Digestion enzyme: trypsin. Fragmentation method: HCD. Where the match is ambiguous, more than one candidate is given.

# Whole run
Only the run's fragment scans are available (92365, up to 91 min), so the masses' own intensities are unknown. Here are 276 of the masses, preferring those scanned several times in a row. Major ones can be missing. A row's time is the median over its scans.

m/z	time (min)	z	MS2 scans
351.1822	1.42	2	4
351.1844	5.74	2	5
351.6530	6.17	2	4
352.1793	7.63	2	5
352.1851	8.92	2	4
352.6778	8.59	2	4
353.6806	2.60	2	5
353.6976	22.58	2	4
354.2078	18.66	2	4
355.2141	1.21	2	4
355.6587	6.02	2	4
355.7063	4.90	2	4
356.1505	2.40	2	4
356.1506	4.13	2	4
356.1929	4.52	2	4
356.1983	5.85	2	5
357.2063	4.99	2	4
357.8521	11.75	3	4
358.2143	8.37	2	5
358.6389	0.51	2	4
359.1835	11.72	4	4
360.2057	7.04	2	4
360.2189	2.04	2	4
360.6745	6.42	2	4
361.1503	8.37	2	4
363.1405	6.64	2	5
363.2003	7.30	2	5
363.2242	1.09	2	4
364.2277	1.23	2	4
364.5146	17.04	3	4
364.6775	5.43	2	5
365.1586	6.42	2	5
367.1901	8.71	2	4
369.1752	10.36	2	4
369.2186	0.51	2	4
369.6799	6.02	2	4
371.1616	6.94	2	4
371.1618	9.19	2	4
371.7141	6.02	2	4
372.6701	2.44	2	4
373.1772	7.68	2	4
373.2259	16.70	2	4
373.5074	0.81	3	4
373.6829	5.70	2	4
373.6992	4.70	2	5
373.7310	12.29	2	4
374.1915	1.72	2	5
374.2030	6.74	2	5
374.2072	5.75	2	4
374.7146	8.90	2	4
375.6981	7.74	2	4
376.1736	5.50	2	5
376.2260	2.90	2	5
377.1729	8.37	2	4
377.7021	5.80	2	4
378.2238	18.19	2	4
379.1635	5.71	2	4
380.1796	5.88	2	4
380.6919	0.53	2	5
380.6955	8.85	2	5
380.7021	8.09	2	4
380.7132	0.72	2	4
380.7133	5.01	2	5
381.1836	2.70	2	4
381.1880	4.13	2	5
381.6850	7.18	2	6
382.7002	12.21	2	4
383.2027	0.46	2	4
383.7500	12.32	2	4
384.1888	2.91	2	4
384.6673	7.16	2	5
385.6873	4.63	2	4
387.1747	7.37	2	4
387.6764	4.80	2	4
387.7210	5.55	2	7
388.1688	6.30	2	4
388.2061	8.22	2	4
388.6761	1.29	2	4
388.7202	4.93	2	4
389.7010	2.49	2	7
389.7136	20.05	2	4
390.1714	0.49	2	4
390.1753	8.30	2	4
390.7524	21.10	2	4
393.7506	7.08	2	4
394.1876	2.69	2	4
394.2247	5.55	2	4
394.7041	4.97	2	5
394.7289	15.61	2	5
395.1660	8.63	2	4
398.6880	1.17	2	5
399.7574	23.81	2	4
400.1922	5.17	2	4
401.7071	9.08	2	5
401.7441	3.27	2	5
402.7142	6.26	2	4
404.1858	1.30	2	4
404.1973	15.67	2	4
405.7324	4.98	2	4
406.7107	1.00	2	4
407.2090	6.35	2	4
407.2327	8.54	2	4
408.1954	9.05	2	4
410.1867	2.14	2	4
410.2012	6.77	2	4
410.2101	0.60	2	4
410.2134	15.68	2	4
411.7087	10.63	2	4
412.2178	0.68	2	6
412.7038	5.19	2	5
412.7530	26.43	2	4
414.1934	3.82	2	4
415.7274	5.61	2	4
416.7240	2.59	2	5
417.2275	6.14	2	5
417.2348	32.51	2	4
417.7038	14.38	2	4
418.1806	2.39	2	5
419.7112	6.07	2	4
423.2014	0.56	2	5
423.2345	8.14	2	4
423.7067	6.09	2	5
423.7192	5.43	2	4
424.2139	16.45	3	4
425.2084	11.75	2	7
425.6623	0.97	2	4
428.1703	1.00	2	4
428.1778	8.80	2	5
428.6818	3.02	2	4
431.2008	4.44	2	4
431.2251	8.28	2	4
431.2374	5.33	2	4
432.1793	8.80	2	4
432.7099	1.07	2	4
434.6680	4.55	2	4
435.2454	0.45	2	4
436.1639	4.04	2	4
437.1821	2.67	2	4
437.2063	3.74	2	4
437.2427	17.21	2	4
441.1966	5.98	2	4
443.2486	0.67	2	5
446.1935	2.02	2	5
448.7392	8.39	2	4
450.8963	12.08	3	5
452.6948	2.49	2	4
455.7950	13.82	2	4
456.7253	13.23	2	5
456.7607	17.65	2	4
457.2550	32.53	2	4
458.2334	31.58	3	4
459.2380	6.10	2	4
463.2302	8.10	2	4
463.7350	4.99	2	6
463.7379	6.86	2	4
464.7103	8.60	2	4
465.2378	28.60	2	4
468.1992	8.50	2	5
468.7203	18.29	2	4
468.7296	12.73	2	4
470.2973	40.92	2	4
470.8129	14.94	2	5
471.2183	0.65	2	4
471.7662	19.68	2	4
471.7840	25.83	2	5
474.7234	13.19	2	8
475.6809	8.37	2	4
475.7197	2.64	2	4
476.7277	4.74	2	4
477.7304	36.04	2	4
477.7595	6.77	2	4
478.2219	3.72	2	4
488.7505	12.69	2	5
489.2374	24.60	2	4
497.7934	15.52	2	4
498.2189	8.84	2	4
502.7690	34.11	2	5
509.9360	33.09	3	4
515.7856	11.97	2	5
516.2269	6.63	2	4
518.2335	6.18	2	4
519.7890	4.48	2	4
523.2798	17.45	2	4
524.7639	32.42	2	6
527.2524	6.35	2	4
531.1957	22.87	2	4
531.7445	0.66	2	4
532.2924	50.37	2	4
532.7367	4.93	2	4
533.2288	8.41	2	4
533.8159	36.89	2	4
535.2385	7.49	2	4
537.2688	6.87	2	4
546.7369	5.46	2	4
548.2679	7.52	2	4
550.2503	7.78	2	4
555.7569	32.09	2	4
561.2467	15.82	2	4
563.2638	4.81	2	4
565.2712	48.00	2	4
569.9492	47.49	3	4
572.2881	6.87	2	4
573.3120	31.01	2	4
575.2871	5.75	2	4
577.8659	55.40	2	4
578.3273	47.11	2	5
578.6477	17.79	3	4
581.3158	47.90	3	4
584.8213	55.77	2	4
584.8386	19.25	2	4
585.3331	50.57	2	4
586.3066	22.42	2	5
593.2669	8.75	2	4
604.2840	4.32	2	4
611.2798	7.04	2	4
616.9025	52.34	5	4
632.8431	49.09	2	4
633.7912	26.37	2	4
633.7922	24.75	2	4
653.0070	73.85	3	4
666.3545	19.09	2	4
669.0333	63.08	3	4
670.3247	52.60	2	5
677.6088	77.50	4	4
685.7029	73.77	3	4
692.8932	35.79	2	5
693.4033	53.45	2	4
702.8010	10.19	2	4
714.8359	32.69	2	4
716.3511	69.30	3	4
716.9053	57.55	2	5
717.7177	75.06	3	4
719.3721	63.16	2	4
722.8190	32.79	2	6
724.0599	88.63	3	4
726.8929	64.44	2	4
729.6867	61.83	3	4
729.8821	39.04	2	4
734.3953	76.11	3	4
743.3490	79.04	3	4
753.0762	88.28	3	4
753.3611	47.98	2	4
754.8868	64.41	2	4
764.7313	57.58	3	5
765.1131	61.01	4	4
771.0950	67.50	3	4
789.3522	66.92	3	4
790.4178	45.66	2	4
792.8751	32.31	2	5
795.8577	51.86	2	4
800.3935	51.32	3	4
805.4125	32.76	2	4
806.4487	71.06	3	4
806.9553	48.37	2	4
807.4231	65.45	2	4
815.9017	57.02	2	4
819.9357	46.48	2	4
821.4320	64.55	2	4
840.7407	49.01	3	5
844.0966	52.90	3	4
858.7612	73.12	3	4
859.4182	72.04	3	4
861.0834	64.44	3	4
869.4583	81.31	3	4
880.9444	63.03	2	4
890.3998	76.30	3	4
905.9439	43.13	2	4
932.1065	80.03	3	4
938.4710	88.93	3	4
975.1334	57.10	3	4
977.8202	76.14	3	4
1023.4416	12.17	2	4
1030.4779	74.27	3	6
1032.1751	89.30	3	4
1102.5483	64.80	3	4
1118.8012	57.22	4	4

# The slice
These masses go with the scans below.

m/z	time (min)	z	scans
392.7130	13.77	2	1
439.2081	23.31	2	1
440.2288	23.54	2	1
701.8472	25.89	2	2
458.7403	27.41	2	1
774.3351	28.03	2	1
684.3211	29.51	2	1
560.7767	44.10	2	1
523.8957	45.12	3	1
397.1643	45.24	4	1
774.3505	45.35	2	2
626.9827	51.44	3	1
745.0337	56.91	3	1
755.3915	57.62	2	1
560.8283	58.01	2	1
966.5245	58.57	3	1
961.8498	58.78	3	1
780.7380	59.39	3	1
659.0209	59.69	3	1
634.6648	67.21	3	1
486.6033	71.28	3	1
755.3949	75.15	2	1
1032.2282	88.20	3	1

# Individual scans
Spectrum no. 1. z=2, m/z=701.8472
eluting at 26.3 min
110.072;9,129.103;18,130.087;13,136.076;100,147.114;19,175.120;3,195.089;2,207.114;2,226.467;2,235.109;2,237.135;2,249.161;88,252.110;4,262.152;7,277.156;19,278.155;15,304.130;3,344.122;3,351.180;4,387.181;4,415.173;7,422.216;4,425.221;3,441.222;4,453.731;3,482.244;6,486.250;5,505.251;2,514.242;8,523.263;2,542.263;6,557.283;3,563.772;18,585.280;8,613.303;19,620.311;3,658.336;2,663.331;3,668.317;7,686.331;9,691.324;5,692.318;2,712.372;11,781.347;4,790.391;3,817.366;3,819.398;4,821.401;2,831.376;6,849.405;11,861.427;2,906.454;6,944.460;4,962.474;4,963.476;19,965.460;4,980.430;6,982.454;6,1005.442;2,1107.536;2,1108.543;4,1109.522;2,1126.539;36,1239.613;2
Peptide: YIYGGHVATYMK [confident, 99%]
Fragment annotation:
110.072;9 (imm(H)),129.103;18 (y1-H2O),130.087;13 (y1-NH3),136.076;100 (imm(Y)),147.114;19 (y1),175.120;3 (?),195.089;2 (internal GH),207.114;2 (?),226.467;2 (?),235.109;2 (?),237.135;2 (internal HV),249.161;88 (a2),252.110;4 (internal GGH),262.152;7 (?),277.156;19 (b2),278.155;15 (y2),304.130;3 (?),344.122;3 (?),351.180;4 (internal GGHV),387.181;4 (?),415.173;7 (internal YGGH),422.216;4 (b8-H2O++),425.221;3 (y7++),441.222;4 (y3),453.731;3 (y8++),482.244;6 (y9++),486.250;5 (?),505.251;2 (?),514.242;8 (?),523.263;2 (?),542.263;6 (y4),557.283;3 (?),563.772;18 (y10++),585.280;8 (?),613.303;19 (y5),620.311;3 (y11++),658.336;2 (?),663.331;3 (a6),668.317;7 (?),686.331;9 (?),691.324;5 (b6),692.318;2 (?),712.372;11 (y6),781.347;4 (?),790.391;3 (b7),817.366;3 (?),819.398;4 (?),821.401;2 (?),831.376;6 (?),849.405;11 (?),861.427;2 (b8),906.454;6 (y8),944.460;4 (b9-H2O),962.474;4 (b9),963.476;19 (y9),965.460;4 (?),980.430;6 (?),982.454;6 (?),1005.442;2 (?),1107.536;2 (b10-H2O),1108.543;4 (?),1109.522;2 (y10-NH3),1126.539;36 (y10),1239.613;2 (y11)

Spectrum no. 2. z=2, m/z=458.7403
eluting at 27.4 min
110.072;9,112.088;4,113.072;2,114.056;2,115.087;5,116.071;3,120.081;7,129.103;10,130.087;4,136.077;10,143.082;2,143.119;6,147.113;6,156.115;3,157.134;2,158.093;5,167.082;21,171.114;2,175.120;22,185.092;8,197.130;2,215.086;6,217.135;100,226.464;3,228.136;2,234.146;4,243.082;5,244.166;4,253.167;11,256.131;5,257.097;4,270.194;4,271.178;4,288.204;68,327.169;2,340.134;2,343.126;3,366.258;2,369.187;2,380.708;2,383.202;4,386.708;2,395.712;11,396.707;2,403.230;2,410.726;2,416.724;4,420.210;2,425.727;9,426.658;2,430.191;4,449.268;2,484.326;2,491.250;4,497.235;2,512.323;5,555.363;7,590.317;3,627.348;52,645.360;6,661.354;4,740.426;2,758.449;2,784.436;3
Peptide: (ac)-AAAAVAADSK [probable, 90%]
Fragment annotation:
110.072;9 (?),112.088;4 (?),113.072;2 (?),114.056;2 (b1),115.087;5 (?),116.071;3 (?),120.081;7 (?),129.103;10 (y1-H2O),130.087;4 (y1-NH3),136.077;10 (?),143.082;2 (?),143.119;6 (?),147.113;6 (y1),156.115;3 (?),157.134;2 (?),158.093;5 (?),167.082;21 (b2-H2O),171.114;2 (?),175.120;22 (?),185.092;8 (b2),197.130;2 (?),215.086;6 (?),217.135;100 (?),226.464;3 (?),228.136;2 (a3),234.146;4 (y2),243.082;5 (?),244.166;4 (?),253.167;11 (?),256.131;5 (b3),257.097;4 (?),270.194;4 (?),271.178;4 (?),288.204;68 (?),327.169;2 (b4),340.134;2 (?),343.126;3 (?),366.258;2 (?),369.187;2 (?),380.708;2 (?),383.202;4 (?),386.708;2 (?),395.712;11 (?),396.707;2 (?),403.230;2 (?),410.726;2 (?),416.724;4 (?),420.210;2 (y4),425.727;9 (?),426.658;2 (?),430.191;4 (?),449.268;2 (?),484.326;2 (?),491.250;4 (y5),497.235;2 (?),512.323;5 (?),555.363;7 (?),590.317;3 (y6),627.348;52 (?),645.360;6 (?),661.354;4 (y7),740.426;2 (?),758.449;2 (?),784.436;3 (?)

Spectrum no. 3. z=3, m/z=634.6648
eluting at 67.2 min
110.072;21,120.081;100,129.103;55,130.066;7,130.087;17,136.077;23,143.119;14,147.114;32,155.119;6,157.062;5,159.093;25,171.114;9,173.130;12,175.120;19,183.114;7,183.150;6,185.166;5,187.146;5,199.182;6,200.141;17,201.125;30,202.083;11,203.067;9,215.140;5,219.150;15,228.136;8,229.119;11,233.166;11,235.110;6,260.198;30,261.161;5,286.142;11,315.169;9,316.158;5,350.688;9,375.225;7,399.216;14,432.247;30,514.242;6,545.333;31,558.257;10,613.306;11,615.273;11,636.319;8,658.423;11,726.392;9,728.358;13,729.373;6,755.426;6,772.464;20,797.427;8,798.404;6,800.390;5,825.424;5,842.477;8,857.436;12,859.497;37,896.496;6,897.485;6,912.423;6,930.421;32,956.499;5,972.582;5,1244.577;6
Peptide: AKQDDGLSDLSNLLGDLK [confident, 99%]
Fragment annotation:
110.072;21 (?),120.081;100 (?),129.103;55 (y1-H2O),130.066;7 (?),130.087;17 (y1-NH3),136.077;23 (?),143.119;14 (?),147.114;32 (y1),155.119;6 (?),157.062;5 (?),159.093;25 (?),171.114;9 (?),173.130;12 (?),175.120;19 (?),183.114;7 (b2-NH3),183.150;6 (?),185.166;5 (?),187.146;5 (?),199.182;6 (?),200.141;17 (b2),201.125;30 (?),202.083;11 (?),203.067;9 (?),215.140;5 (?),219.150;15 (?),228.136;8 (?),229.119;11 (?),233.166;11 (?),235.110;6 (?),260.198;30 (y2),261.161;5 (?),286.142;11 (internal DGL),315.169;9 (internal LSN),316.158;5 (?),350.688;9 (?),375.225;7 (y3),399.216;14 (?),432.247;30 (y4),514.242;6 (?),545.333;31 (y5),558.257;10 (b5),613.306;11 (?),615.273;11 (b6),636.319;8 (?),658.423;11 (y6),726.392;9 (?),728.358;13 (b7),729.373;6 (?),755.426;6 (y7-NH3),772.464;20 (y7),797.427;8 (?),798.404;6 (?),800.390;5 (?),825.424;5 (?),842.477;8 (y8-NH3),857.436;12 (?),859.497;37 (y8),896.496;6 (?),897.485;6 (?),912.423;6 (b9-H2O),930.421;32 (b9),956.499;5 (?),972.582;5 (y9),1244.577;6 (b12)

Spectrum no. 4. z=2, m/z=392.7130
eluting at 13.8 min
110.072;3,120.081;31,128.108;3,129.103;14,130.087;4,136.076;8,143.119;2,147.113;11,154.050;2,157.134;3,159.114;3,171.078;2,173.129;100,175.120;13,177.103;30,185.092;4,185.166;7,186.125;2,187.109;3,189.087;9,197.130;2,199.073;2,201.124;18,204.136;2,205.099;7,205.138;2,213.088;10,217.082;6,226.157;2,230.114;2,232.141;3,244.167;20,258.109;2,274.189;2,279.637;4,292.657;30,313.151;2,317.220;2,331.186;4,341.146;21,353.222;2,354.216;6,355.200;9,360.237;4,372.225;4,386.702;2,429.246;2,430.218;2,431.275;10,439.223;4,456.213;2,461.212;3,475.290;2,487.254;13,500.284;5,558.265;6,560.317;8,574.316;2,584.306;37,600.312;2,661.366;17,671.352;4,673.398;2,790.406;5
Peptide: SLPDQPK [probable, 90%]
Fragment annotation:
110.072;3 (?),120.081;31 (?),128.108;3 (?),129.103;14 (y1-H2O),130.087;4 (y1-NH3),136.076;8 (?),143.119;2 (?),147.113;11 (y1),154.050;2 (?),157.134;3 (?),159.114;3 (?),171.078;2 (?),173.129;100 (a2),175.120;13 (?),177.103;30 (?),185.092;4 (internal PD-CO),185.166;7 (?),186.125;2 (?),187.109;3 (?),189.087;9 (?),197.130;2 (?),199.073;2 (?),201.124;18 (b2),204.136;2 (?),205.099;7 (?),205.138;2 (?),213.088;10 (internal PD),217.082;6 (?),226.157;2 (y2-H2O),230.114;2 (?),232.141;3 (?),244.167;20 (y2),258.109;2 (?),274.189;2 (?),279.637;4 (?),292.657;30 (y5++),313.151;2 (?),317.220;2 (?),331.186;4 (?),341.146;21 (internal PDQ),353.222;2 (?),354.216;6 (y3-H2O),355.200;9 (y3-NH3),360.237;4 (?),372.225;4 (y3),386.702;2 (?),429.246;2 (?),430.218;2 (?),431.275;10 (?),439.223;4 (?),456.213;2 (?),461.212;3 (?),475.290;2 (?),487.254;13 (y4),500.284;5 (?),558.265;6 (?),560.317;8 (?),574.316;2 (?),584.306;37 (y5),600.312;2 (?),661.366;17 (?),671.352;4 (?),673.398;2 (?),790.406;5 (?)

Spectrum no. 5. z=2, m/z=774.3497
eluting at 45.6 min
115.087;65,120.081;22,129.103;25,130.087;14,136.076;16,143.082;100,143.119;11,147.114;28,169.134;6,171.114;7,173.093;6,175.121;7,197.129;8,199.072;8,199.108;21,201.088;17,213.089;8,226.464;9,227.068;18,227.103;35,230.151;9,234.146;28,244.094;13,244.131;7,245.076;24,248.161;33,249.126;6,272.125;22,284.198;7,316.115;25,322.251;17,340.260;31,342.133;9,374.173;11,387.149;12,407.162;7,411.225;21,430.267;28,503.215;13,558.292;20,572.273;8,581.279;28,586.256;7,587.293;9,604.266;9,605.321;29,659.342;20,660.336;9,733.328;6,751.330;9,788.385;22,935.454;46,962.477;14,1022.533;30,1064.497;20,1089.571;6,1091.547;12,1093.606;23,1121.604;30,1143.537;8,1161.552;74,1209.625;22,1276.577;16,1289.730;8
Peptide: AAEDPEFETFYTK [confident, 99%]
Fragment annotation:
115.087;65 (a2),120.081;22 (imm(F)),129.103;25 (y1-H2O),130.087;14 (y1-NH3),136.076;16 (imm(Y)),143.082;100 (b2),143.119;11 (?),147.114;28 (y1),169.134;6 (?),171.114;7 (?),173.093;6 (internal AE-CO),175.121;7 (?),197.129;8 (?),199.072;8 (?),199.108;21 (internal PE-CO),201.088;17 (internal AE),213.089;8 (internal DP),226.464;9 (?),227.068;18 (internal ED-H2O),227.103;35 (internal PE),230.151;9 (y2-H2O),234.146;28 (?),244.094;13 (?),244.131;7 (a3),245.076;24 (internal ED),248.161;33 (y2),249.126;6 (internal TF),272.125;22 (b3),284.198;7 (?),316.115;25 (internal AED),322.251;17 (?),340.260;31 (?),342.133;9 (internal EDP),374.173;11 (internal PEF),387.149;12 (b4),407.162;7 (?),411.225;21 (y3),430.267;28 (?),503.215;13 (internal PEFE),558.292;20 (y4),572.273;8 (y9-H2O++),581.279;28 (y9++),586.256;7 (?),587.293;9 (?),604.266;9 (internal PEFET),605.321;29 (?),659.342;20 (y5),660.336;9 (?),733.328;6 (?),751.330;9 (internal PEFETF),788.385;22 (y6),935.454;46 (y7),962.477;14 (?),1022.533;30 (?),1064.497;20 (y8),1089.571;6 (?),1091.547;12 (?),1093.606;23 (?),1121.604;30 (?),1143.537;8 (y9-H2O),1161.552;74 (y9),1209.625;22 (?),1276.577;16 (y10),1289.730;8 (?)

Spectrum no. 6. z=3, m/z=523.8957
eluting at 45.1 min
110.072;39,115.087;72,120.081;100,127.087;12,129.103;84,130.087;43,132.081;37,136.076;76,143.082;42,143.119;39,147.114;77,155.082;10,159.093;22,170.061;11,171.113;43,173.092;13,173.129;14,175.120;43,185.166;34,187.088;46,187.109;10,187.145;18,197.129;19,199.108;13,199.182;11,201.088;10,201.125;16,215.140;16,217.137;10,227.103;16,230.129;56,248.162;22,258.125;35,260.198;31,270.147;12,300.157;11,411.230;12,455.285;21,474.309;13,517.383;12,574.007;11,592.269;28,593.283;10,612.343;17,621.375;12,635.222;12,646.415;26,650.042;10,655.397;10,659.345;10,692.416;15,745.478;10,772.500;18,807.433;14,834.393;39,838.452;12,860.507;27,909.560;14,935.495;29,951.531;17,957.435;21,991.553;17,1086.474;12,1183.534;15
Compared with scan 5, this peptide measures about 21.98 Da heavier. Recurring here: scan 5's b2, y1, y2, y3 and y5. Moved by the same mass, divided by the ion's charge: scan 5's y7 to 957.435, y8 to 1086.474, y9 to 1183.534, y9++ to 592.269.
Peptide: AAEDPEFETFYTK + a sodium ion in place of a proton (+21.982 Da) (site open) [probable, 90%]
Fragment annotation:
110.072;39 (?),115.087;72 (a2),120.081;100 (imm(F)),127.087;12 (?),129.103;84 (y1-H2O),130.087;43 (y1-NH3),132.081;37 (?),136.076;76 (imm(Y)),143.082;42 (b2),143.119;39 (?),147.114;77 (y1),155.082;10 (?),159.093;22 (?),170.061;11 (?),171.113;43 (?),173.092;13 (?),173.129;14 (?),175.120;43 (?),185.166;34 (?),187.088;46 (?),187.109;10 (?),187.145;18 (?),197.129;19 (?),199.108;13 (?),199.182;11 (?),201.088;10 (?),201.125;16 (?),215.140;16 (?),217.137;10 (?),227.103;16 (?),230.129;56 (?),248.162;22 (y2),258.125;35 (?),260.198;31 (?),270.147;12 (?),300.157;11 (?),411.230;12 (y3),455.285;21 (?),474.309;13 (?),517.383;12 (?),574.007;11 (?),592.269;28 (y9++),593.283;10 (?),612.343;17 (?),621.375;12 (?),635.222;12 (?),646.415;26 (?),650.042;10 (?),655.397;10 (?),659.345;10 (y5),692.416;15 (?),745.478;10 (?),772.500;18 (?),807.433;14 (?),834.393;39 (?),838.452;12 (?),860.507;27 (?),909.560;14 (?),935.495;29 (?),951.531;17 (?),957.435;21 (y7),991.553;17 (?),1086.474;12 (y8),1183.534;15 (y9)

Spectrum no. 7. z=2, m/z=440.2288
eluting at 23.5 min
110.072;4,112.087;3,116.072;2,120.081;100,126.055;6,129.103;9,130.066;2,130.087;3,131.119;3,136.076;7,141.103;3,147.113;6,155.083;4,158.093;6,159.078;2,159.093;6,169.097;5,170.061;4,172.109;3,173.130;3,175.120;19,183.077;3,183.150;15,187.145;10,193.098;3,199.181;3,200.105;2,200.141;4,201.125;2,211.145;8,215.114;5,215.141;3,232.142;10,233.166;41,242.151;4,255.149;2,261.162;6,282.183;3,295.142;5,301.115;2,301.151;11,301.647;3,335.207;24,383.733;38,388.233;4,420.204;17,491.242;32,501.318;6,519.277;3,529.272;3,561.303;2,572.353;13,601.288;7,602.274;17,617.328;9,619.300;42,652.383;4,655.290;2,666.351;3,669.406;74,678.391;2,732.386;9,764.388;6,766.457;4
Peptide: FLQAGMGR [confident, 99%]
Fragment annotation:
110.072;4 (?),112.087;3 (imm(R-NH3)),116.072;2 (?),120.081;100 (imm(F)),126.055;6 (?),129.103;9 (?),130.066;2 (?),130.087;3 (?),131.119;3 (?),136.076;7 (?),141.103;3 (?),147.113;6 (?),155.083;4 (?),158.093;6 (y1-NH3),159.078;2 (?),159.093;6 (?),169.097;5 (?),170.061;4 (?),172.109;3 (internal QA-CO),173.130;3 (?),175.120;19 (y1),183.077;3 (?),183.150;15 (?),187.145;10 (?),193.098;3 (?),199.181;3 (?),200.105;2 (internal QA),200.141;4 (?),201.125;2 (?),211.145;8 (?),215.114;5 (y2-NH3),215.141;3 (?),232.142;10 (y2),233.166;41 (a2),242.151;4 (internal LQ),255.149;2 (?),261.162;6 (b2),282.183;3 (?),295.142;5 (?),301.115;2 (?),301.151;11 (?),301.647;3 (?),335.207;24 (?),383.733;38 (?),388.233;4 (?),420.204;17 (y4),491.242;32 (y5),501.318;6 (?),519.277;3 (?),529.272;3 (?),561.303;2 (?),572.353;13 (?),601.288;7 (?),602.274;17 (y6-NH3),617.328;9 (?),619.300;42 (y6),652.383;4 (?),655.290;2 (?),666.351;3 (?),669.406;74 (?),678.391;2 (?),732.386;9 (y7),764.388;6 (?),766.457;4 (?)

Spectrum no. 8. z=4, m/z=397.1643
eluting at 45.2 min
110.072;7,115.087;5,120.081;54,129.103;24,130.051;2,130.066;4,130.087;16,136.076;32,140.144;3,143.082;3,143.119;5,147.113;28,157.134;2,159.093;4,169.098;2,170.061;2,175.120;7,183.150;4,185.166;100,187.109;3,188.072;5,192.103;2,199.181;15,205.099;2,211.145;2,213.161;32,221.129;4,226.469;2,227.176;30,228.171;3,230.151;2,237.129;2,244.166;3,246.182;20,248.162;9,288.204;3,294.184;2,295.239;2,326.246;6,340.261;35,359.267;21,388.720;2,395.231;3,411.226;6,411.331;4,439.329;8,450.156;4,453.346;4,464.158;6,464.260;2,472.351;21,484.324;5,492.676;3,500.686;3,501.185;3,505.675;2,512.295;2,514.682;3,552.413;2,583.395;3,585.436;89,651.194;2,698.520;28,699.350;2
Peptide: AAEDPEFETFYTK, carrying a calcium ion in place of two protons (+37.947 Da) at an undetermined site [possible, 40%]
Fragment annotation:
110.072;7 (?),115.087;5 (a2),120.081;54 (imm(F)),129.103;24 (y1-H2O),130.051;2 (?),130.066;4 (?),130.087;16 (y1-NH3),136.076;32 (imm(Y)),140.144;3 (?),143.082;3 (b2),143.119;5 (?),147.113;28 (y1),157.134;2 (?),159.093;4 (?),169.098;2 (?),170.061;2 (?),175.120;7 (?),183.150;4 (?),185.166;100 (?),187.109;3 (?),188.072;5 (?),192.103;2 (?),199.181;15 (?),205.099;2 (?),211.145;2 (?),213.161;32 (?),221.129;4 (?),226.469;2 (?),227.176;30 (?),228.171;3 (?),230.151;2 (y2-H2O),237.129;2 (?),244.166;3 (?),246.182;20 (?),248.162;9 (y2),288.204;3 (?),294.184;2 (?),295.239;2 (?),326.246;6 (?),340.261;35 (?),359.267;21 (?),388.720;2 (?),395.231;3 (?),411.226;6 (y3),411.331;4 (?),439.329;8 (?),450.156;4 (?),453.346;4 (?),464.158;6 (?),464.260;2 (?),472.351;21 (?),484.324;5 (?),492.676;3 (?),500.686;3 (?),501.185;3 (?),505.675;2 (?),512.295;2 (?),514.682;3 (?),552.413;2 (?),583.395;3 (?),585.436;89 (?),651.194;2 (b6),698.520;28 (?),699.350;2 (?)

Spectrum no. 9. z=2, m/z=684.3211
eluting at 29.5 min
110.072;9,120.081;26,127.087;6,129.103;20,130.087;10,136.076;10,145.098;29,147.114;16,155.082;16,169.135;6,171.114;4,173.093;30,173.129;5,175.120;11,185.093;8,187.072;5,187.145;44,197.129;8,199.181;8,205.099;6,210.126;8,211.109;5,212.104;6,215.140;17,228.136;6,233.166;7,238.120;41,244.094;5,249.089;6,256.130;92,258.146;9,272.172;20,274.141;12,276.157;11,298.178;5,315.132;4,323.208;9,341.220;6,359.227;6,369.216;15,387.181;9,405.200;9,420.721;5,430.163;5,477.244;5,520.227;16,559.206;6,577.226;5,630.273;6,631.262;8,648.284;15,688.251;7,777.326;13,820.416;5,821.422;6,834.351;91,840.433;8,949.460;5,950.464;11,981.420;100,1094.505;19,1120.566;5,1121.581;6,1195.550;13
Peptide: ATTLFGEQDEEK [confident, 99%]
Fragment annotation:
110.072;9 (?),120.081;26 (imm(F)),127.087;6 (?),129.103;20 (y1-H2O),130.087;10 (y1-NH3),136.076;10 (?),145.098;29 (a2),147.114;16 (y1),155.082;16 (b2-H2O),169.135;6 (?),171.114;4 (?),173.093;30 (b2),173.129;5 (?),175.120;11 (?),185.093;8 (?),187.072;5 (internal GE),187.145;44 (internal TL-CO),197.129;8 (internal TL-H2O),199.181;8 (?),205.099;6 (internal FG),210.126;8 (?),211.109;5 (?),212.104;6 (?),215.140;17 (internal TL),228.136;6 (?),233.166;7 (?),238.120;41 (?),244.094;5 (internal QD),249.089;6 (?),256.130;92 (b3-H2O),258.146;9 (y2-H2O),272.172;20 (?),274.141;12 (b3),276.157;11 (y2),298.178;5 (?),315.132;4 (internal GEQ),323.208;9 (?),341.220;6 (?),359.227;6 (?),369.216;15 (b4-H2O),387.181;9 (?),405.200;9 (y3),420.721;5 (?),430.163;5 (?),477.244;5 (?),520.227;16 (y4),559.206;6 (?),577.226;5 (?),630.273;6 (y5-H2O),631.262;8 (y5-NH3),648.284;15 (y5),688.251;7 (?),777.326;13 (y6),820.416;5 (?),821.422;6 (?),834.351;91 (y7),840.433;8 (?),949.460;5 (?),950.464;11 (?),981.420;100 (y8),1094.505;19 (y9),1120.566;5 (?),1121.581;6 (?),1195.550;13 (y10)

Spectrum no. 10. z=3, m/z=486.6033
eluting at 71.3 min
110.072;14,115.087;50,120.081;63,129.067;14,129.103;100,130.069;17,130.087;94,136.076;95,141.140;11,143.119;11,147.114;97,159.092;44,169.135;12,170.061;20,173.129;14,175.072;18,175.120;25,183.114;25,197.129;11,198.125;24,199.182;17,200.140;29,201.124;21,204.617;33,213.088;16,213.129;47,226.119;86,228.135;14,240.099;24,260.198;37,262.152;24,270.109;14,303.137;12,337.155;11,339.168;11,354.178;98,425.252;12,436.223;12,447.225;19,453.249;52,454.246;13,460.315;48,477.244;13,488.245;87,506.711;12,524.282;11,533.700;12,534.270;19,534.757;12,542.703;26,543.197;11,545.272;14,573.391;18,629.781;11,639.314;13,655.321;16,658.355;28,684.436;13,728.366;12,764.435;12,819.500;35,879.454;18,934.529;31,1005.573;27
Peptide: unassigned

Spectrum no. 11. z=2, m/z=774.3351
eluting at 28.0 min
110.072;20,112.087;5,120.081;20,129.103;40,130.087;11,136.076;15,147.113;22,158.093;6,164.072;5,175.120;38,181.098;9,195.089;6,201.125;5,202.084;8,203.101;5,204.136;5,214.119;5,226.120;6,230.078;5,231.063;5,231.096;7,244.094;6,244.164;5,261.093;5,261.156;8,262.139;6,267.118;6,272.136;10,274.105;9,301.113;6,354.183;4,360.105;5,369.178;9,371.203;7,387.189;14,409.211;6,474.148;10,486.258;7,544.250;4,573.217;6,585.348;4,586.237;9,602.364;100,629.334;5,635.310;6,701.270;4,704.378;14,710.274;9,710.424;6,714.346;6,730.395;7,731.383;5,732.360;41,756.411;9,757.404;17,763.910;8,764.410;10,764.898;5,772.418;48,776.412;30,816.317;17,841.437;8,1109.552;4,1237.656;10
Peptide: TEFGHEDPPEFDK [confident, 99%]
Fragment annotation:
110.072;20 (imm(H)),112.087;5 (?),120.081;20 (imm(F)),129.103;40 (y1-H2O),130.087;11 (y1-NH3),136.076;15 (?),147.113;22 (y1),158.093;6 (?),164.072;5 (?),175.120;38 (?),181.098;9 (?),195.089;6 (?),201.125;5 (?),202.084;8 (?),203.101;5 (a2),204.136;5 (?),214.119;5 (?),226.120;6 (?),230.078;5 (?),231.063;5 (?),231.096;7 (b2),244.094;6 (?),244.164;5 (?),261.093;5 (?),261.156;8 (?),262.139;6 (y2),267.118;6 (?),272.136;10 (?),274.105;9 (?),301.113;6 (?),354.183;4 (?),360.105;5 (?),369.178;9 (?),371.203;7 (?),387.189;14 (?),409.211;6 (y3),474.148;10 (?),486.258;7 (?),544.250;4 (?),573.217;6 (?),585.348;4 (?),586.237;9 (?),602.364;100 (?),629.334;5 (?),635.310;6 (y5),701.270;4 (b12++),704.378;14 (?),710.274;9 (?),710.424;6 (?),714.346;6 (y6-H2O),730.395;7 (?),731.383;5 (?),732.360;41 (y6),756.411;9 (?),757.404;17 (?),763.910;8 (?),764.410;10 (?),764.898;5 (?),772.418;48 (?),776.412;30 (?),816.317;17 (b7),841.437;8 (?),1109.552;4 (?),1237.656;10 (?)

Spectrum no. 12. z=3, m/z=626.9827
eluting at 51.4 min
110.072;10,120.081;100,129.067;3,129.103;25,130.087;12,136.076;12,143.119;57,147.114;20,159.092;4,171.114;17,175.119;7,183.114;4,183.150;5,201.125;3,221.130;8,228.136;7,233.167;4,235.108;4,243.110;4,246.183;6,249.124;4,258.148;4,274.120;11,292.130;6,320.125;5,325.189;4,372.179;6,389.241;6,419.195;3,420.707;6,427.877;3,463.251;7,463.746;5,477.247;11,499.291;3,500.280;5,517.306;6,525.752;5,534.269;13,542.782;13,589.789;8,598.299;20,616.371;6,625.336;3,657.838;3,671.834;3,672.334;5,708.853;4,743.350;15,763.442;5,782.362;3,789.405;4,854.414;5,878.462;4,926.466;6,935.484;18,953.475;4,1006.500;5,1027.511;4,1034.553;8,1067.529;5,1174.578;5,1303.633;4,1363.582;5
Peptide: AVGSFLEFTHDEAEVVK selected as M+1 [confident, 99%]
Fragment annotation:
110.072;10 (imm(H)),120.081;100 (imm(F)),129.067;3 (?),129.103;25 (y1-H2O),130.087;12 (y1-NH3),136.076;12 (?),143.119;57 (a2),147.114;20 (y1),159.092;4 (?),171.114;17 (b2),175.119;7 (?),183.114;4 (?),183.150;5 (?),201.125;3 (?),221.130;8 (internal FT-CO),228.136;7 (b3),233.167;4 (?),235.108;4 (internal SF),243.110;4 (?),246.183;6 (y2),249.124;4 (internal FT),258.148;4 (?),274.120;11 (internal GSF-H2O),292.130;6 (internal GSF),320.125;5 (?),325.189;4 (?),372.179;6 (?),389.241;6 (?),419.195;3 (?),420.707;6 (?),427.877;3 (?),463.251;7 (?),463.746;5 (?),477.247;11 (?),499.291;3 (?),500.280;5 (?),517.306;6 (?),525.752;5 (?),534.269;13 (?),542.782;13 (?),589.789;8 (?),598.299;20 (?),616.371;6 (?),625.336;3 (?),657.838;3 (?),671.834;3 (?),672.334;5 (?),708.853;4 (y12++),743.350;15 (?),763.442;5 (?),782.362;3 (?),789.405;4 (y7),854.414;5 (y15++),878.462;4 (?),926.466;6 (y8),935.484;18 (?),953.475;4 (?),1006.500;5 (?),1027.511;4 (y9),1034.553;8 (?),1067.529;5 (?),1174.578;5 (y10),1303.633;4 (y11),1363.582;5 (?)

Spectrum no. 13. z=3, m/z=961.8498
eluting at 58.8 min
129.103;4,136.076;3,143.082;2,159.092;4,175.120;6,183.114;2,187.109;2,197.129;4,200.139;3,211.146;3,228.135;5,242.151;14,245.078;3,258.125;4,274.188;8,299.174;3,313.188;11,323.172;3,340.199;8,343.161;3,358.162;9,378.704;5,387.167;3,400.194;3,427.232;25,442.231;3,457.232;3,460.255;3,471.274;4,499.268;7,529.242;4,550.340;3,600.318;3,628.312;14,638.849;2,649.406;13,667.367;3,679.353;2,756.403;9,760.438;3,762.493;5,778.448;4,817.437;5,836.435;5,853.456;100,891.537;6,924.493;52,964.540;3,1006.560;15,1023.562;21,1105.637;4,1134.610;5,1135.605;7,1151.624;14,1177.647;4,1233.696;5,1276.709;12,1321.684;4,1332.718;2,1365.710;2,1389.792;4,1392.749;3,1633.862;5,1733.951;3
Peptide: AAVAWEPNKPLVIEDVQVAPPQAGEVR [confident, 99%]
Fragment annotation:
129.103;4 (?),136.076;3 (?),143.082;2 (b2),159.092;4 (imm(W)),175.120;6 (y1),183.114;2 (?),187.109;2 (?),197.129;4 (?),200.139;3 (internal VQ-CO),211.146;3 (internal PL),228.135;5 (internal VQ),242.151;14 (b3),245.078;3 (internal ED),258.125;4 (internal AW),274.188;8 (y2),299.174;3 (internal QVA),313.188;11 (b4),323.172;3 (internal PPQ),340.199;8 (internal PNK),343.161;3 (internal DVQ),358.162;9 (internal IED),378.704;5 (y7++),387.167;3 (internal AWE),400.194;3 (?),427.232;25 (y8++),442.231;3 (internal DVQV),457.232;3 (internal VIED),460.255;3 (y4),471.274;4 (a5),499.268;7 (b5),529.242;4 (?),550.340;3 (internal PNKPL),600.318;3 (a6),628.312;14 (b6),638.849;2 (?),649.406;13 (internal PNKPLV),667.367;3 (internal PLVIED),679.353;2 (?),756.403;9 (y7),760.438;3 (?),762.493;5 (?),778.448;4 (?),817.437;5 (b15++),836.435;5 (y8-NH3),853.456;100 (y8),891.537;6 (?),924.493;52 (y9),964.540;3 (?),1006.560;15 (?),1023.562;21 (y10),1105.637;4 (?),1134.610;5 (?),1135.605;7 (?),1151.624;14 (y11),1177.647;4 (b11),1233.696;5 (?),1276.709;12 (b12),1321.684;4 (?),1332.718;2 (?),1365.710;2 (y13),1389.792;4 (b13),1392.749;3 (?),1633.862;5 (b15),1733.951;3 (?)

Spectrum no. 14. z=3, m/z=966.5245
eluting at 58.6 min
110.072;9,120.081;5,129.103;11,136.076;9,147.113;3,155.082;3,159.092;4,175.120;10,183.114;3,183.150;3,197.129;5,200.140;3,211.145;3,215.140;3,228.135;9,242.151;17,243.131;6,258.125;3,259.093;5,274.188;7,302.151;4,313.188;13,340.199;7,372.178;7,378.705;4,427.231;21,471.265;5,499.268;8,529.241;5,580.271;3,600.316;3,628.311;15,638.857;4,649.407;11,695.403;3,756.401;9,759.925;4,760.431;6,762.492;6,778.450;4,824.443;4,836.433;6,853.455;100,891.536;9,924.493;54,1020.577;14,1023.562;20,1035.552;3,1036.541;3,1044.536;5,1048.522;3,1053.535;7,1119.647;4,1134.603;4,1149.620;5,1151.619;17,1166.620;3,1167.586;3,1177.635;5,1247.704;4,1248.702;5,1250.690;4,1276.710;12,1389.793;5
Peptide: unidentified

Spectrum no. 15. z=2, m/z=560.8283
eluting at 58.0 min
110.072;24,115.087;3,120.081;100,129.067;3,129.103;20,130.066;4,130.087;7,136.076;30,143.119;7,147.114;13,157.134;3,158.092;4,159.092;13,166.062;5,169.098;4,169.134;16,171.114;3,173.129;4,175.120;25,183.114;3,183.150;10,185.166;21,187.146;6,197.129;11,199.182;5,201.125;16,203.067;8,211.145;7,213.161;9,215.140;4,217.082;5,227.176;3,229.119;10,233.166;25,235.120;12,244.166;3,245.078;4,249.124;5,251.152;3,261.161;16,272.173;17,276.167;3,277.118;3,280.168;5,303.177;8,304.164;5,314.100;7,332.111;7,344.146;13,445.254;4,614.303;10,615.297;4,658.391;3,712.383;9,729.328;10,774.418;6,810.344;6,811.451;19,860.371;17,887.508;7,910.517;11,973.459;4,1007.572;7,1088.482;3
Peptide: IPVVNYIFR [confident, 99%]
Fragment annotation:
110.072;24 (?),115.087;3 (?),120.081;100 (imm(F)),129.067;3 (?),129.103;20 (?),130.066;4 (?),130.087;7 (?),136.076;30 (imm(Y)),143.119;7 (?),147.114;13 (?),157.134;3 (?),158.092;4 (y1-NH3),159.092;13 (?),166.062;5 (?),169.098;4 (?),169.134;16 (?),171.114;3 (?),173.129;4 (?),175.120;25 (y1),183.114;3 (?),183.150;10 (a2),185.166;21 (?),187.146;6 (?),197.129;11 (?),199.182;5 (?),201.125;16 (?),203.067;8 (?),211.145;7 (b2),213.161;9 (?),215.140;4 (?),217.082;5 (?),227.176;3 (?),229.119;10 (?),233.166;25 (?),235.120;12 (?),244.166;3 (?),245.078;4 (?),249.124;5 (?),251.152;3 (?),261.161;16 (?),272.173;17 (?),276.167;3 (?),277.118;3 (?),280.168;5 (?),303.177;8 (?),304.164;5 (?),314.100;7 (?),332.111;7 (?),344.146;13 (?),445.254;4 (?),614.303;10 (?),615.297;4 (?),658.391;3 (?),712.383;9 (y5),729.328;10 (?),774.418;6 (?),810.344;6 (?),811.451;19 (y6),860.371;17 (?),887.508;7 (?),910.517;11 (y7),973.459;4 (?),1007.572;7 (y8),1088.482;3 (?)

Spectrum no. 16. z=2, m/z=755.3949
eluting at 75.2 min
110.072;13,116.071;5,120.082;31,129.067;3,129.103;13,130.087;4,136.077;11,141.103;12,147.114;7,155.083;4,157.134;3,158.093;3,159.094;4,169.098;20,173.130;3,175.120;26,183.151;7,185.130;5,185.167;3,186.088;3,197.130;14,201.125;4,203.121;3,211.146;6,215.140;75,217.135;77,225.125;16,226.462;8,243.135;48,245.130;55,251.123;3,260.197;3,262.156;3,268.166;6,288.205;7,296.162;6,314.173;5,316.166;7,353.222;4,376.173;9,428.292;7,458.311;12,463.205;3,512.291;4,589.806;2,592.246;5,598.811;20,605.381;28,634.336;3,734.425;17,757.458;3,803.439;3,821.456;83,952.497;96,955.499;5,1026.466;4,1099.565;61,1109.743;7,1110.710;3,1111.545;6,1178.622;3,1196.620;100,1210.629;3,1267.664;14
Peptide: ELAPFMSEFGLIR [confident, 99%]
Fragment annotation:
110.072;13 (?),116.071;5 (?),120.082;31 (imm(F)),129.067;3 (?),129.103;13 (?),130.087;4 (?),136.077;11 (?),141.103;12 (internal AP-CO),147.114;7 (?),155.083;4 (?),157.134;3 (internal LA-CO),158.093;3 (y1-NH3),159.094;4 (?),169.098;20 (internal AP),173.130;3 (?),175.120;26 (y1),183.151;7 (?),185.130;5 (internal LA),185.167;3 (?),186.088;3 (?),197.130;14 (?),201.125;4 (?),203.121;3 (?),211.146;6 (?),215.140;75 (a2),217.135;77 (internal PF-CO),225.125;16 (b2-H2O),226.462;8 (?),243.135;48 (b2),245.130;55 (internal PF),251.123;3 (?),260.197;3 (?),262.156;3 (?),268.166;6 (?),288.205;7 (y2),296.162;6 (b3-H2O),314.173;5 (b3),316.166;7 (internal APF),353.222;4 (?),376.173;9 (internal PFM),428.292;7 (?),458.311;12 (y4),463.205;3 (internal PFMS),512.291;4 (?),589.806;2 (y10-H2O++),592.246;5 (internal PFMSE),598.811;20 (y10++),605.381;28 (y5),634.336;3 (y11++),734.425;17 (y6),757.458;3 (?),803.439;3 (y7-H2O),821.456;83 (y7),952.497;96 (y8),955.499;5 (?),1026.466;4 (?),1099.565;61 (y9),1109.743;7 (?),1110.710;3 (?),1111.545;6 (?),1178.622;3 (?),1196.620;100 (y10),1210.629;3 (?),1267.664;14 (y11)

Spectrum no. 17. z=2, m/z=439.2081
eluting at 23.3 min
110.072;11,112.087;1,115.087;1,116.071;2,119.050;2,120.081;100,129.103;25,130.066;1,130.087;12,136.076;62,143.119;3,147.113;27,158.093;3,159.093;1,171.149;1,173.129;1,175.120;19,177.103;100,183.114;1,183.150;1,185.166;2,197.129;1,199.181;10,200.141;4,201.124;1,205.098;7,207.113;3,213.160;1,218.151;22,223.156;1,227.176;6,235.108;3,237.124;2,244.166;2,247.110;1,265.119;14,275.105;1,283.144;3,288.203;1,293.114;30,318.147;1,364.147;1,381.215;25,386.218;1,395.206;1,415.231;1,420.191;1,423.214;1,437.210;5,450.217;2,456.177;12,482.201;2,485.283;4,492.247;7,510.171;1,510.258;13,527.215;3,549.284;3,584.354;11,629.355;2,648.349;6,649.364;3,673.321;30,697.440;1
Peptide: GFYEYAK [probable, 85%]
Fragment annotation:
110.072;11 (?),112.087;1 (?),115.087;1 (?),116.071;2 (?),119.050;2 (?),120.081;100 (imm(F)),129.103;25 (y1-H2O),130.066;1 (?),130.087;12 (y1-NH3),136.076;62 (imm(Y)),143.119;3 (?),147.113;27 (y1),158.093;3 (?),159.093;1 (?),171.149;1 (?),173.129;1 (?),175.120;19 (?),177.103;100 (a2),183.114;1 (?),183.150;1 (?),185.166;2 (?),197.129;1 (?),199.181;10 (?),200.141;4 (y2-H2O),201.124;1 (y2-NH3),205.098;7 (b2),207.113;3 (internal YA-CO),213.160;1 (?),218.151;22 (y2),223.156;1 (?),227.176;6 (?),235.108;3 (internal YA),237.124;2 (?),244.166;2 (?),247.110;1 (?),265.119;14 (internal YE-CO),275.105;1 (internal YE-H2O),283.144;3 (?),288.203;1 (?),293.114;30 (internal YE),318.147;1 (?),364.147;1 (?),381.215;25 (y3),386.218;1 (?),395.206;1 (?),415.231;1 (?),420.191;1 (?),423.214;1 (?),437.210;5 (?),450.217;2 (?),456.177;12 (internal YEY),482.201;2 (?),485.283;4 (?),492.247;7 (y4-H2O),510.171;1 (?),510.258;13 (y4),527.215;3 (internal YEYA),549.284;3 (?),584.354;11 (?),629.355;2 (?),648.349;6 (?),649.364;3 (?),673.321;30 (y5),697.440;1 (?)

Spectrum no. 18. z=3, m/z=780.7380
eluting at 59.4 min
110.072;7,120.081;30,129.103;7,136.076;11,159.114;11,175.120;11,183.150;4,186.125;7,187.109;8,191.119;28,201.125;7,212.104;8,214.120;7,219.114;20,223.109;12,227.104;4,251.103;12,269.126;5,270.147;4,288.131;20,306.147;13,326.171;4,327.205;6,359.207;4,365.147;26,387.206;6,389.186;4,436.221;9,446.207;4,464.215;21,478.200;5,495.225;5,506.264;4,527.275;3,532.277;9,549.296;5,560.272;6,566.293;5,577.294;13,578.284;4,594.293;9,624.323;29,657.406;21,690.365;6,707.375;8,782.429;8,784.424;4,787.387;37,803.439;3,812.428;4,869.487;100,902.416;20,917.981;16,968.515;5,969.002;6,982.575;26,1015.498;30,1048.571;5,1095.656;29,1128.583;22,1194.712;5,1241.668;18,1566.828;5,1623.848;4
Peptide: AFSVTPNGPEVLILDYPSHQR [confident, 99%]
Fragment annotation:
110.072;7 (imm(H)),120.081;30 (imm(F)),129.103;7 (?),136.076;11 (imm(Y)),159.114;11 (internal SV-CO),175.120;11 (y1),183.150;4 (?),186.125;7 (?),187.109;8 (internal SV),191.119;28 (a2),201.125;7 (internal VT),212.104;8 (internal PN),214.120;7 (?),219.114;20 (b2),223.109;12 (?),227.104;4 (internal PE),251.103;12 (?),269.126;5 (internal PNG),270.147;4 (?),288.131;20 (?),306.147;13 (b3),326.171;4 (internal PEV),327.205;6 (?),359.207;4 (?),365.147;26 (?),387.206;6 (b4-H2O),389.186;4 (?),436.221;9 (?),446.207;4 (?),464.215;21 (?),478.200;5 (?),495.225;5 (internal PNGPE),506.264;4 (b5),527.275;3 (y4),532.277;9 (?),549.296;5 (?),560.272;6 (?),566.293;5 (?),577.294;13 (?),578.284;4 (?),594.293;9 (internal PNGPEV),624.323;29 (y5),657.406;21 (?),690.365;6 (?),707.375;8 (?),782.429;8 (?),784.424;4 (?),787.387;37 (y6),803.439;3 (?),812.428;4 (y14++),869.487;100 (?),902.416;20 (y7),917.981;16 (y16++),968.515;5 (?),969.002;6 (?),982.575;26 (?),1015.498;30 (y8),1048.571;5 (?),1095.656;29 (?),1128.583;22 (y9),1194.712;5 (?),1241.668;18 (y10),1566.828;5 (y13),1623.848;4 (y14)
Probably co-isolated: SYNVLIPDQGIALR, charge 2, m/z 779.93; its peaks: b2 251.103, b3 365.147, b4 464.215, y6 657.406, y8 869.487, y9 982.575, y10 1095.656

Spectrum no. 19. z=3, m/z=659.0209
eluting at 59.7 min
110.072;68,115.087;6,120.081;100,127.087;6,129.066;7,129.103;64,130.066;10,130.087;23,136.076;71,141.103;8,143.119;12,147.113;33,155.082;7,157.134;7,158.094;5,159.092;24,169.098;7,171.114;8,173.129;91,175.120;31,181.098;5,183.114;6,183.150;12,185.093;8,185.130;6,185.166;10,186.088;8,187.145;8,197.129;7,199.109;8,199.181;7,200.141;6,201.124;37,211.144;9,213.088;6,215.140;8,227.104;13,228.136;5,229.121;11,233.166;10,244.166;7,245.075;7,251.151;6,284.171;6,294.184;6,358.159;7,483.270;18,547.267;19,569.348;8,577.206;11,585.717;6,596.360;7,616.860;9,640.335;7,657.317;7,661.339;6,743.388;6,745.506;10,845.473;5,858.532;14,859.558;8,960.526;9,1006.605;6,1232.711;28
Peptide: SLEDLGQPEFNPIFLKK [likely, 70%]
Fragment annotation:
110.072;68 (?),115.087;6 (?),120.081;100 (imm(F)),127.087;6 (?),129.066;7 (?),129.103;64 (y1-H2O),130.066;10 (?),130.087;23 (y1-NH3),136.076;71 (?),141.103;8 (?),143.119;12 (?),147.113;33 (y1),155.082;7 (?),157.134;7 (?),158.094;5 (?),159.092;24 (?),169.098;7 (?),171.114;8 (?),173.129;91 (a2),175.120;31 (?),181.098;5 (?),183.114;6 (b2-H2O),183.150;12 (?),185.093;8 (?),185.130;6 (?),185.166;10 (?),186.088;8 (?),187.145;8 (?),197.129;7 (?),199.109;8 (?),199.181;7 (?),200.141;6 (?),201.124;37 (b2),211.144;9 (?),213.088;6 (?),215.140;8 (?),227.104;13 (?),228.136;5 (?),229.121;11 (?),233.166;10 (?),244.166;7 (?),245.075;7 (?),251.151;6 (?),284.171;6 (?),294.184;6 (?),358.159;7 (?),483.270;18 (?),547.267;19 (?),569.348;8 (?),577.206;11 (?),585.717;6 (?),596.360;7 (?),616.860;9 (y10++),640.335;7 (?),657.317;7 (?),661.339;6 (?),743.388;6 (?),745.506;10 (y6),845.473;5 (?),858.532;14 (?),859.558;8 (?),960.526;9 (?),1006.605;6 (y8),1232.711;28 (y10)

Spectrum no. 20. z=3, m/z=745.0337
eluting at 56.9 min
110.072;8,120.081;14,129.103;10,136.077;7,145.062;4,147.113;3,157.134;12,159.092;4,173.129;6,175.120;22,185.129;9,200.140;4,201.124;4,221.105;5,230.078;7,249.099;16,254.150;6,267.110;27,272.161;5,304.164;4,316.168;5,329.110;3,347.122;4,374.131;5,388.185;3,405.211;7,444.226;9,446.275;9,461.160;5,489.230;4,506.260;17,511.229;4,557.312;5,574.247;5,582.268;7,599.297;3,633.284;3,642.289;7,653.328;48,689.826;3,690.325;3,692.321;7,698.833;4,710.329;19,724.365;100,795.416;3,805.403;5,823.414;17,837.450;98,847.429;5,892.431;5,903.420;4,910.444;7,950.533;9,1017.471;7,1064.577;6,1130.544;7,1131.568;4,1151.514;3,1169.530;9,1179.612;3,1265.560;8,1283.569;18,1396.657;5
Peptide: EHPFAQLSGSDNIIAFTTER [confident, 99%]
Fragment annotation:
110.072;8 (imm(H)),120.081;14 (imm(F)),129.103;10 (?),136.077;7 (?),145.062;4 (internal SG),147.113;3 (?),157.134;12 (internal IA-CO),159.092;4 (?),173.129;6 (internal LS-CO),175.120;22 (y1),185.129;9 (internal IA),200.140;4 (?),201.124;4 (internal LS),221.105;5 (?),230.078;7 (internal DN),249.099;16 (b2-H2O),254.150;6 (?),267.110;27 (b2),272.161;5 (?),304.164;4 (y2),316.168;5 (internal PFA),329.110;3 (?),347.122;4 (internal SGSD),374.131;5 (internal GSDN),388.185;3 (y3-NH3),405.211;7 (y3),444.226;9 (internal PFAQ),446.275;9 (?),461.160;5 (?),489.230;4 (y4-NH3),506.260;17 (y4),511.229;4 (b4),557.312;5 (internal PFAQL),574.247;5 (?),582.268;7 (b5),599.297;3 (?),633.284;3 (b12-H2O++),642.289;7 (b12++),653.328;48 (y5),689.826;3 (b13-H2O++),690.325;3 (b13-H2O++ 13C),692.321;7 (b6-H2O),698.833;4 (b13++),710.329;19 (b6),724.365;100 (y6),795.416;3 (a7),805.403;5 (b7-H2O),823.414;17 (b7),837.450;98 (y7),847.429;5 (?),892.431;5 (b8-H2O),903.420;4 (?),910.444;7 (b8),950.533;9 (y8),1017.471;7 (?),1064.577;6 (y9),1130.544;7 (?),1131.568;4 (?),1151.514;3 (b11-H2O),1169.530;9 (b11),1179.612;3 (y10),1265.560;8 (b12-H2O),1283.569;18 (b12),1396.657;5 (b13)

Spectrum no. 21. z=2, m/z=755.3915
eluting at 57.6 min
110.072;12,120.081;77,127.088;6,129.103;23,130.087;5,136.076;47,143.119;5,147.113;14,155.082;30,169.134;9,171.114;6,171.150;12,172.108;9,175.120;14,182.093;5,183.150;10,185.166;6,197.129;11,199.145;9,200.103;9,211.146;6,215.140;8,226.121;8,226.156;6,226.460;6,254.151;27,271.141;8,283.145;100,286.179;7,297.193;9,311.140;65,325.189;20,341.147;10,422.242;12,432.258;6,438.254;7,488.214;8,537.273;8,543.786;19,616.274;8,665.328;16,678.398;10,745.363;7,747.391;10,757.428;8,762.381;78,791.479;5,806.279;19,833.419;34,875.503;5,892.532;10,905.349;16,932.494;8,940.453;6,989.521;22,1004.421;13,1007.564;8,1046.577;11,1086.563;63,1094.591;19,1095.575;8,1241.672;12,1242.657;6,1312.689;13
Peptide: FYLPGVAPQDFQK [confident, 99%]
Fragment annotation:
110.072;12 (?),120.081;77 (imm(F)),127.088;6 (internal PG-CO),129.103;23 (y1-H2O),130.087;5 (y1-NH3),136.076;47 (imm(Y)),143.119;5 (internal VA-CO),147.113;14 (y1),155.082;30 (internal PG),169.134;9 (?),171.114;6 (internal VA),171.150;12 (?),172.108;9 (?),175.120;14 (?),182.093;5 (?),183.150;10 (internal LP-CO),185.166;6 (?),197.129;11 (?),199.145;9 (?),200.103;9 (?),211.146;6 (internal LP),215.140;8 (?),226.121;8 (internal PQ),226.156;6 (?),226.460;6 (?),254.151;27 (internal PGV),271.141;8 (?),283.145;100 (a2),286.179;7 (?),297.193;9 (?),311.140;65 (b2),325.189;20 (internal PGVA),341.147;10 (internal PQD),422.242;12 (y3),432.258;6 (?),438.254;7 (?),488.214;8 (internal PQDF),537.273;8 (y4),543.786;19 (y10++),616.274;8 (internal PQDFQ),665.328;16 (y5),678.398;10 (?),745.363;7 (?),747.391;10 (?),757.428;8 (?),762.381;78 (y6),791.479;5 (?),806.279;19 (?),833.419;34 (y7),875.503;5 (?),892.532;10 (?),905.349;16 (?),932.494;8 (y8),940.453;6 (?),989.521;22 (?),1004.421;13 (?),1007.564;8 (?),1046.577;11 (?),1086.563;63 (y10),1094.591;19 (?),1095.575;8 (?),1241.672;12 (?),1242.657;6 (?),1312.689;13 (?)

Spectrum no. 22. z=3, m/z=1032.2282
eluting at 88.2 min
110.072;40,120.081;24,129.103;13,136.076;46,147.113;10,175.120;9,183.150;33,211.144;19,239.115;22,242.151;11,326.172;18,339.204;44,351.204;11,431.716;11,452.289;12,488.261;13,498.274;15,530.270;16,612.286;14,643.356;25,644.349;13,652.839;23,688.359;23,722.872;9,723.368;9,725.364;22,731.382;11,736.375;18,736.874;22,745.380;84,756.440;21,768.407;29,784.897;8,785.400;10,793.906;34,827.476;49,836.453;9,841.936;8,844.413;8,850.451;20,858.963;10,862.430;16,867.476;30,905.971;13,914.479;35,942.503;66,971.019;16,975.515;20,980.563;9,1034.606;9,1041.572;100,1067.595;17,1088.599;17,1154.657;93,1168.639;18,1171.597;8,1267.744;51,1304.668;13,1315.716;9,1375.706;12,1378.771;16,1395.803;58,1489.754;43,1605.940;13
Peptide: HTMEIIHLLTDANPIQIIVDAIINSGPR [confident, 99%]
Fragment annotation:
110.072;40 (imm(H)),120.081;24 (?),129.103;13 (?),136.076;46 (?),147.113;10 (?),175.120;9 (y1),183.150;33 (internal PI-CO),211.144;19 (internal PI),239.115;22 (b2),242.151;11 (internal IQ),326.172;18 (?),339.204;44 (internal PIQ),351.204;11 (?),431.716;11 (b7++),452.289;12 (internal PIQI),488.261;13 (b8++),498.274;15 (?),530.270;16 (y5),612.286;14 (b5),643.356;25 (y6),644.349;13 (?),652.839;23 (b11++),688.359;23 (b12++),722.872;9 (?),723.368;9 (?),725.364;22 (b6),731.382;11 (?),736.375;18 (b13-H2O++),736.874;22 (b13-NH3++),745.380;84 (b13++),756.440;21 (y7),768.407;29 (?),784.897;8 (b14-H2O++),785.400;10 (b14-NH3++),793.906;34 (b14++),827.476;49 (y8),836.453;9 (?),841.936;8 (b15-NH3++),844.413;8 (b7-H2O),850.451;20 (b15++),858.963;10 (?),862.430;16 (b7),867.476;30 (?),905.971;13 (b16-NH3++),914.479;35 (b16++),942.503;66 (y9),971.019;16 (b17++),975.515;20 (b8),980.563;9 (?),1034.606;9 (?),1041.572;100 (y10),1067.595;17 (?),1088.599;17 (b9),1154.657;93 (y11),1168.639;18 (?),1171.597;8 (?),1267.744;51 (y12),1304.668;13 (b11),1315.716;9 (?),1375.706;12 (b12),1378.771;16 (y13-NH3),1395.803;58 (y13),1489.754;43 (b13),1605.940;13 (y15)

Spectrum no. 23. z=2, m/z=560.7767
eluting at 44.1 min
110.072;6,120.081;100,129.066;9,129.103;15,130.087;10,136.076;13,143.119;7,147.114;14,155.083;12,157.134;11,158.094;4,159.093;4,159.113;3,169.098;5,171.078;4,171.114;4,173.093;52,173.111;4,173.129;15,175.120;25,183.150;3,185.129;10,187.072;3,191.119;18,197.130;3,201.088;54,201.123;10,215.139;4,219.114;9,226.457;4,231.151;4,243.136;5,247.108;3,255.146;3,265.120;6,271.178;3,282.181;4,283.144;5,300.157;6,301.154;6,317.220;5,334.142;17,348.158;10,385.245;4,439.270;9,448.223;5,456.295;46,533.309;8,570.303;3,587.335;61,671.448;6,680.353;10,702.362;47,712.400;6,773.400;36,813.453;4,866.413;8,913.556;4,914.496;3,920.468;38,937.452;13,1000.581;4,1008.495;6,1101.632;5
Peptide: AEFADMPALR [confident, 99%]
Fragment annotation:
110.072;6 (?),120.081;100 (imm(F)),129.066;9 (?),129.103;15 (?),130.087;10 (?),136.076;13 (?),143.119;7 (?),147.114;14 (?),155.083;12 (?),157.134;11 (internal AL-CO),158.094;4 (y1-NH3),159.093;4 (?),159.113;3 (?),169.098;5 (internal PA),171.078;4 (?),171.114;4 (?),173.093;52 (a2),173.111;4 (?),173.129;15 (?),175.120;25 (y1),183.150;3 (?),185.129;10 (internal AL),187.072;3 (internal AD),191.119;18 (internal FA-CO),197.130;3 (?),201.088;54 (b2),201.123;10 (?),215.139;4 (?),219.114;9 (internal FA),226.457;4 (?),231.151;4 (?),243.136;5 (?),247.108;3 (?),255.146;3 (?),265.120;6 (?),271.178;3 (y2-NH3),282.181;4 (internal PAL),283.144;5 (?),300.157;6 (?),301.154;6 (?),317.220;5 (?),334.142;17 (internal FAD),348.158;10 (b3),385.245;4 (?),439.270;9 (y4-NH3),448.223;5 (?),456.295;46 (y4),533.309;8 (?),570.303;3 (?),587.335;61 (y5),671.448;6 (?),680.353;10 (?),702.362;47 (y6),712.400;6 (?),773.400;36 (y7),813.453;4 (?),866.413;8 (?),913.556;4 (?),914.496;3 (?),920.468;38 (y8),937.452;13 (?),1000.581;4 (?),1008.495;6 (?),1101.632;5 (?)

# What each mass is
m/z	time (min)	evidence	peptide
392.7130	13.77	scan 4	SLPDQPK
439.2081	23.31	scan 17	GFYEYAK
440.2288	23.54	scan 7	FLQAGMGR
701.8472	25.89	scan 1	YIYGGHVATYMK
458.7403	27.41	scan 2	(ac)-AAAAVAADSK
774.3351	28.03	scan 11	TEFGHEDPPEFDK
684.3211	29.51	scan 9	ATTLFGEQDEEK
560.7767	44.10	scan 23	AEFADMPALR
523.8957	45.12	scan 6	AAEDPEFETFYTK, carrying a sodium ion in place of a proton (+21.982 Da) at an undetermined site
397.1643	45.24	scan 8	AAEDPEFETFYTK, carrying a calcium ion in place of two protons (+37.947 Da) at an undetermined site (only a guess)
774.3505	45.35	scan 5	AAEDPEFETFYTK
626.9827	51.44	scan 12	AVGSFLEFTHDEAEVVK selected as M+1
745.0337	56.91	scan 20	EHPFAQLSGSDNIIAFTTER
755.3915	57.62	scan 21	FYLPGVAPQDFQK
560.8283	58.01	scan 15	IPVVNYIFR
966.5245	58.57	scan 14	unlabelled
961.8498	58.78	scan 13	AAVAWEPNKPLVIEDVQVAPPQAGEVR
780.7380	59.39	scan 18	AFSVTPNGPEVLILDYPSHQR
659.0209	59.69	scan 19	SLEDLGQPEFNPIFLKK (uncertain)
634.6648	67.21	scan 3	AKQDDGLSDLSNLLGDLK
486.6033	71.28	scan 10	unlabelled
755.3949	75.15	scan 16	ELAPFMSEFGLIR
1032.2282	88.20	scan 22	HTMEIIHLLTDANPIQIIVDAIINSGPR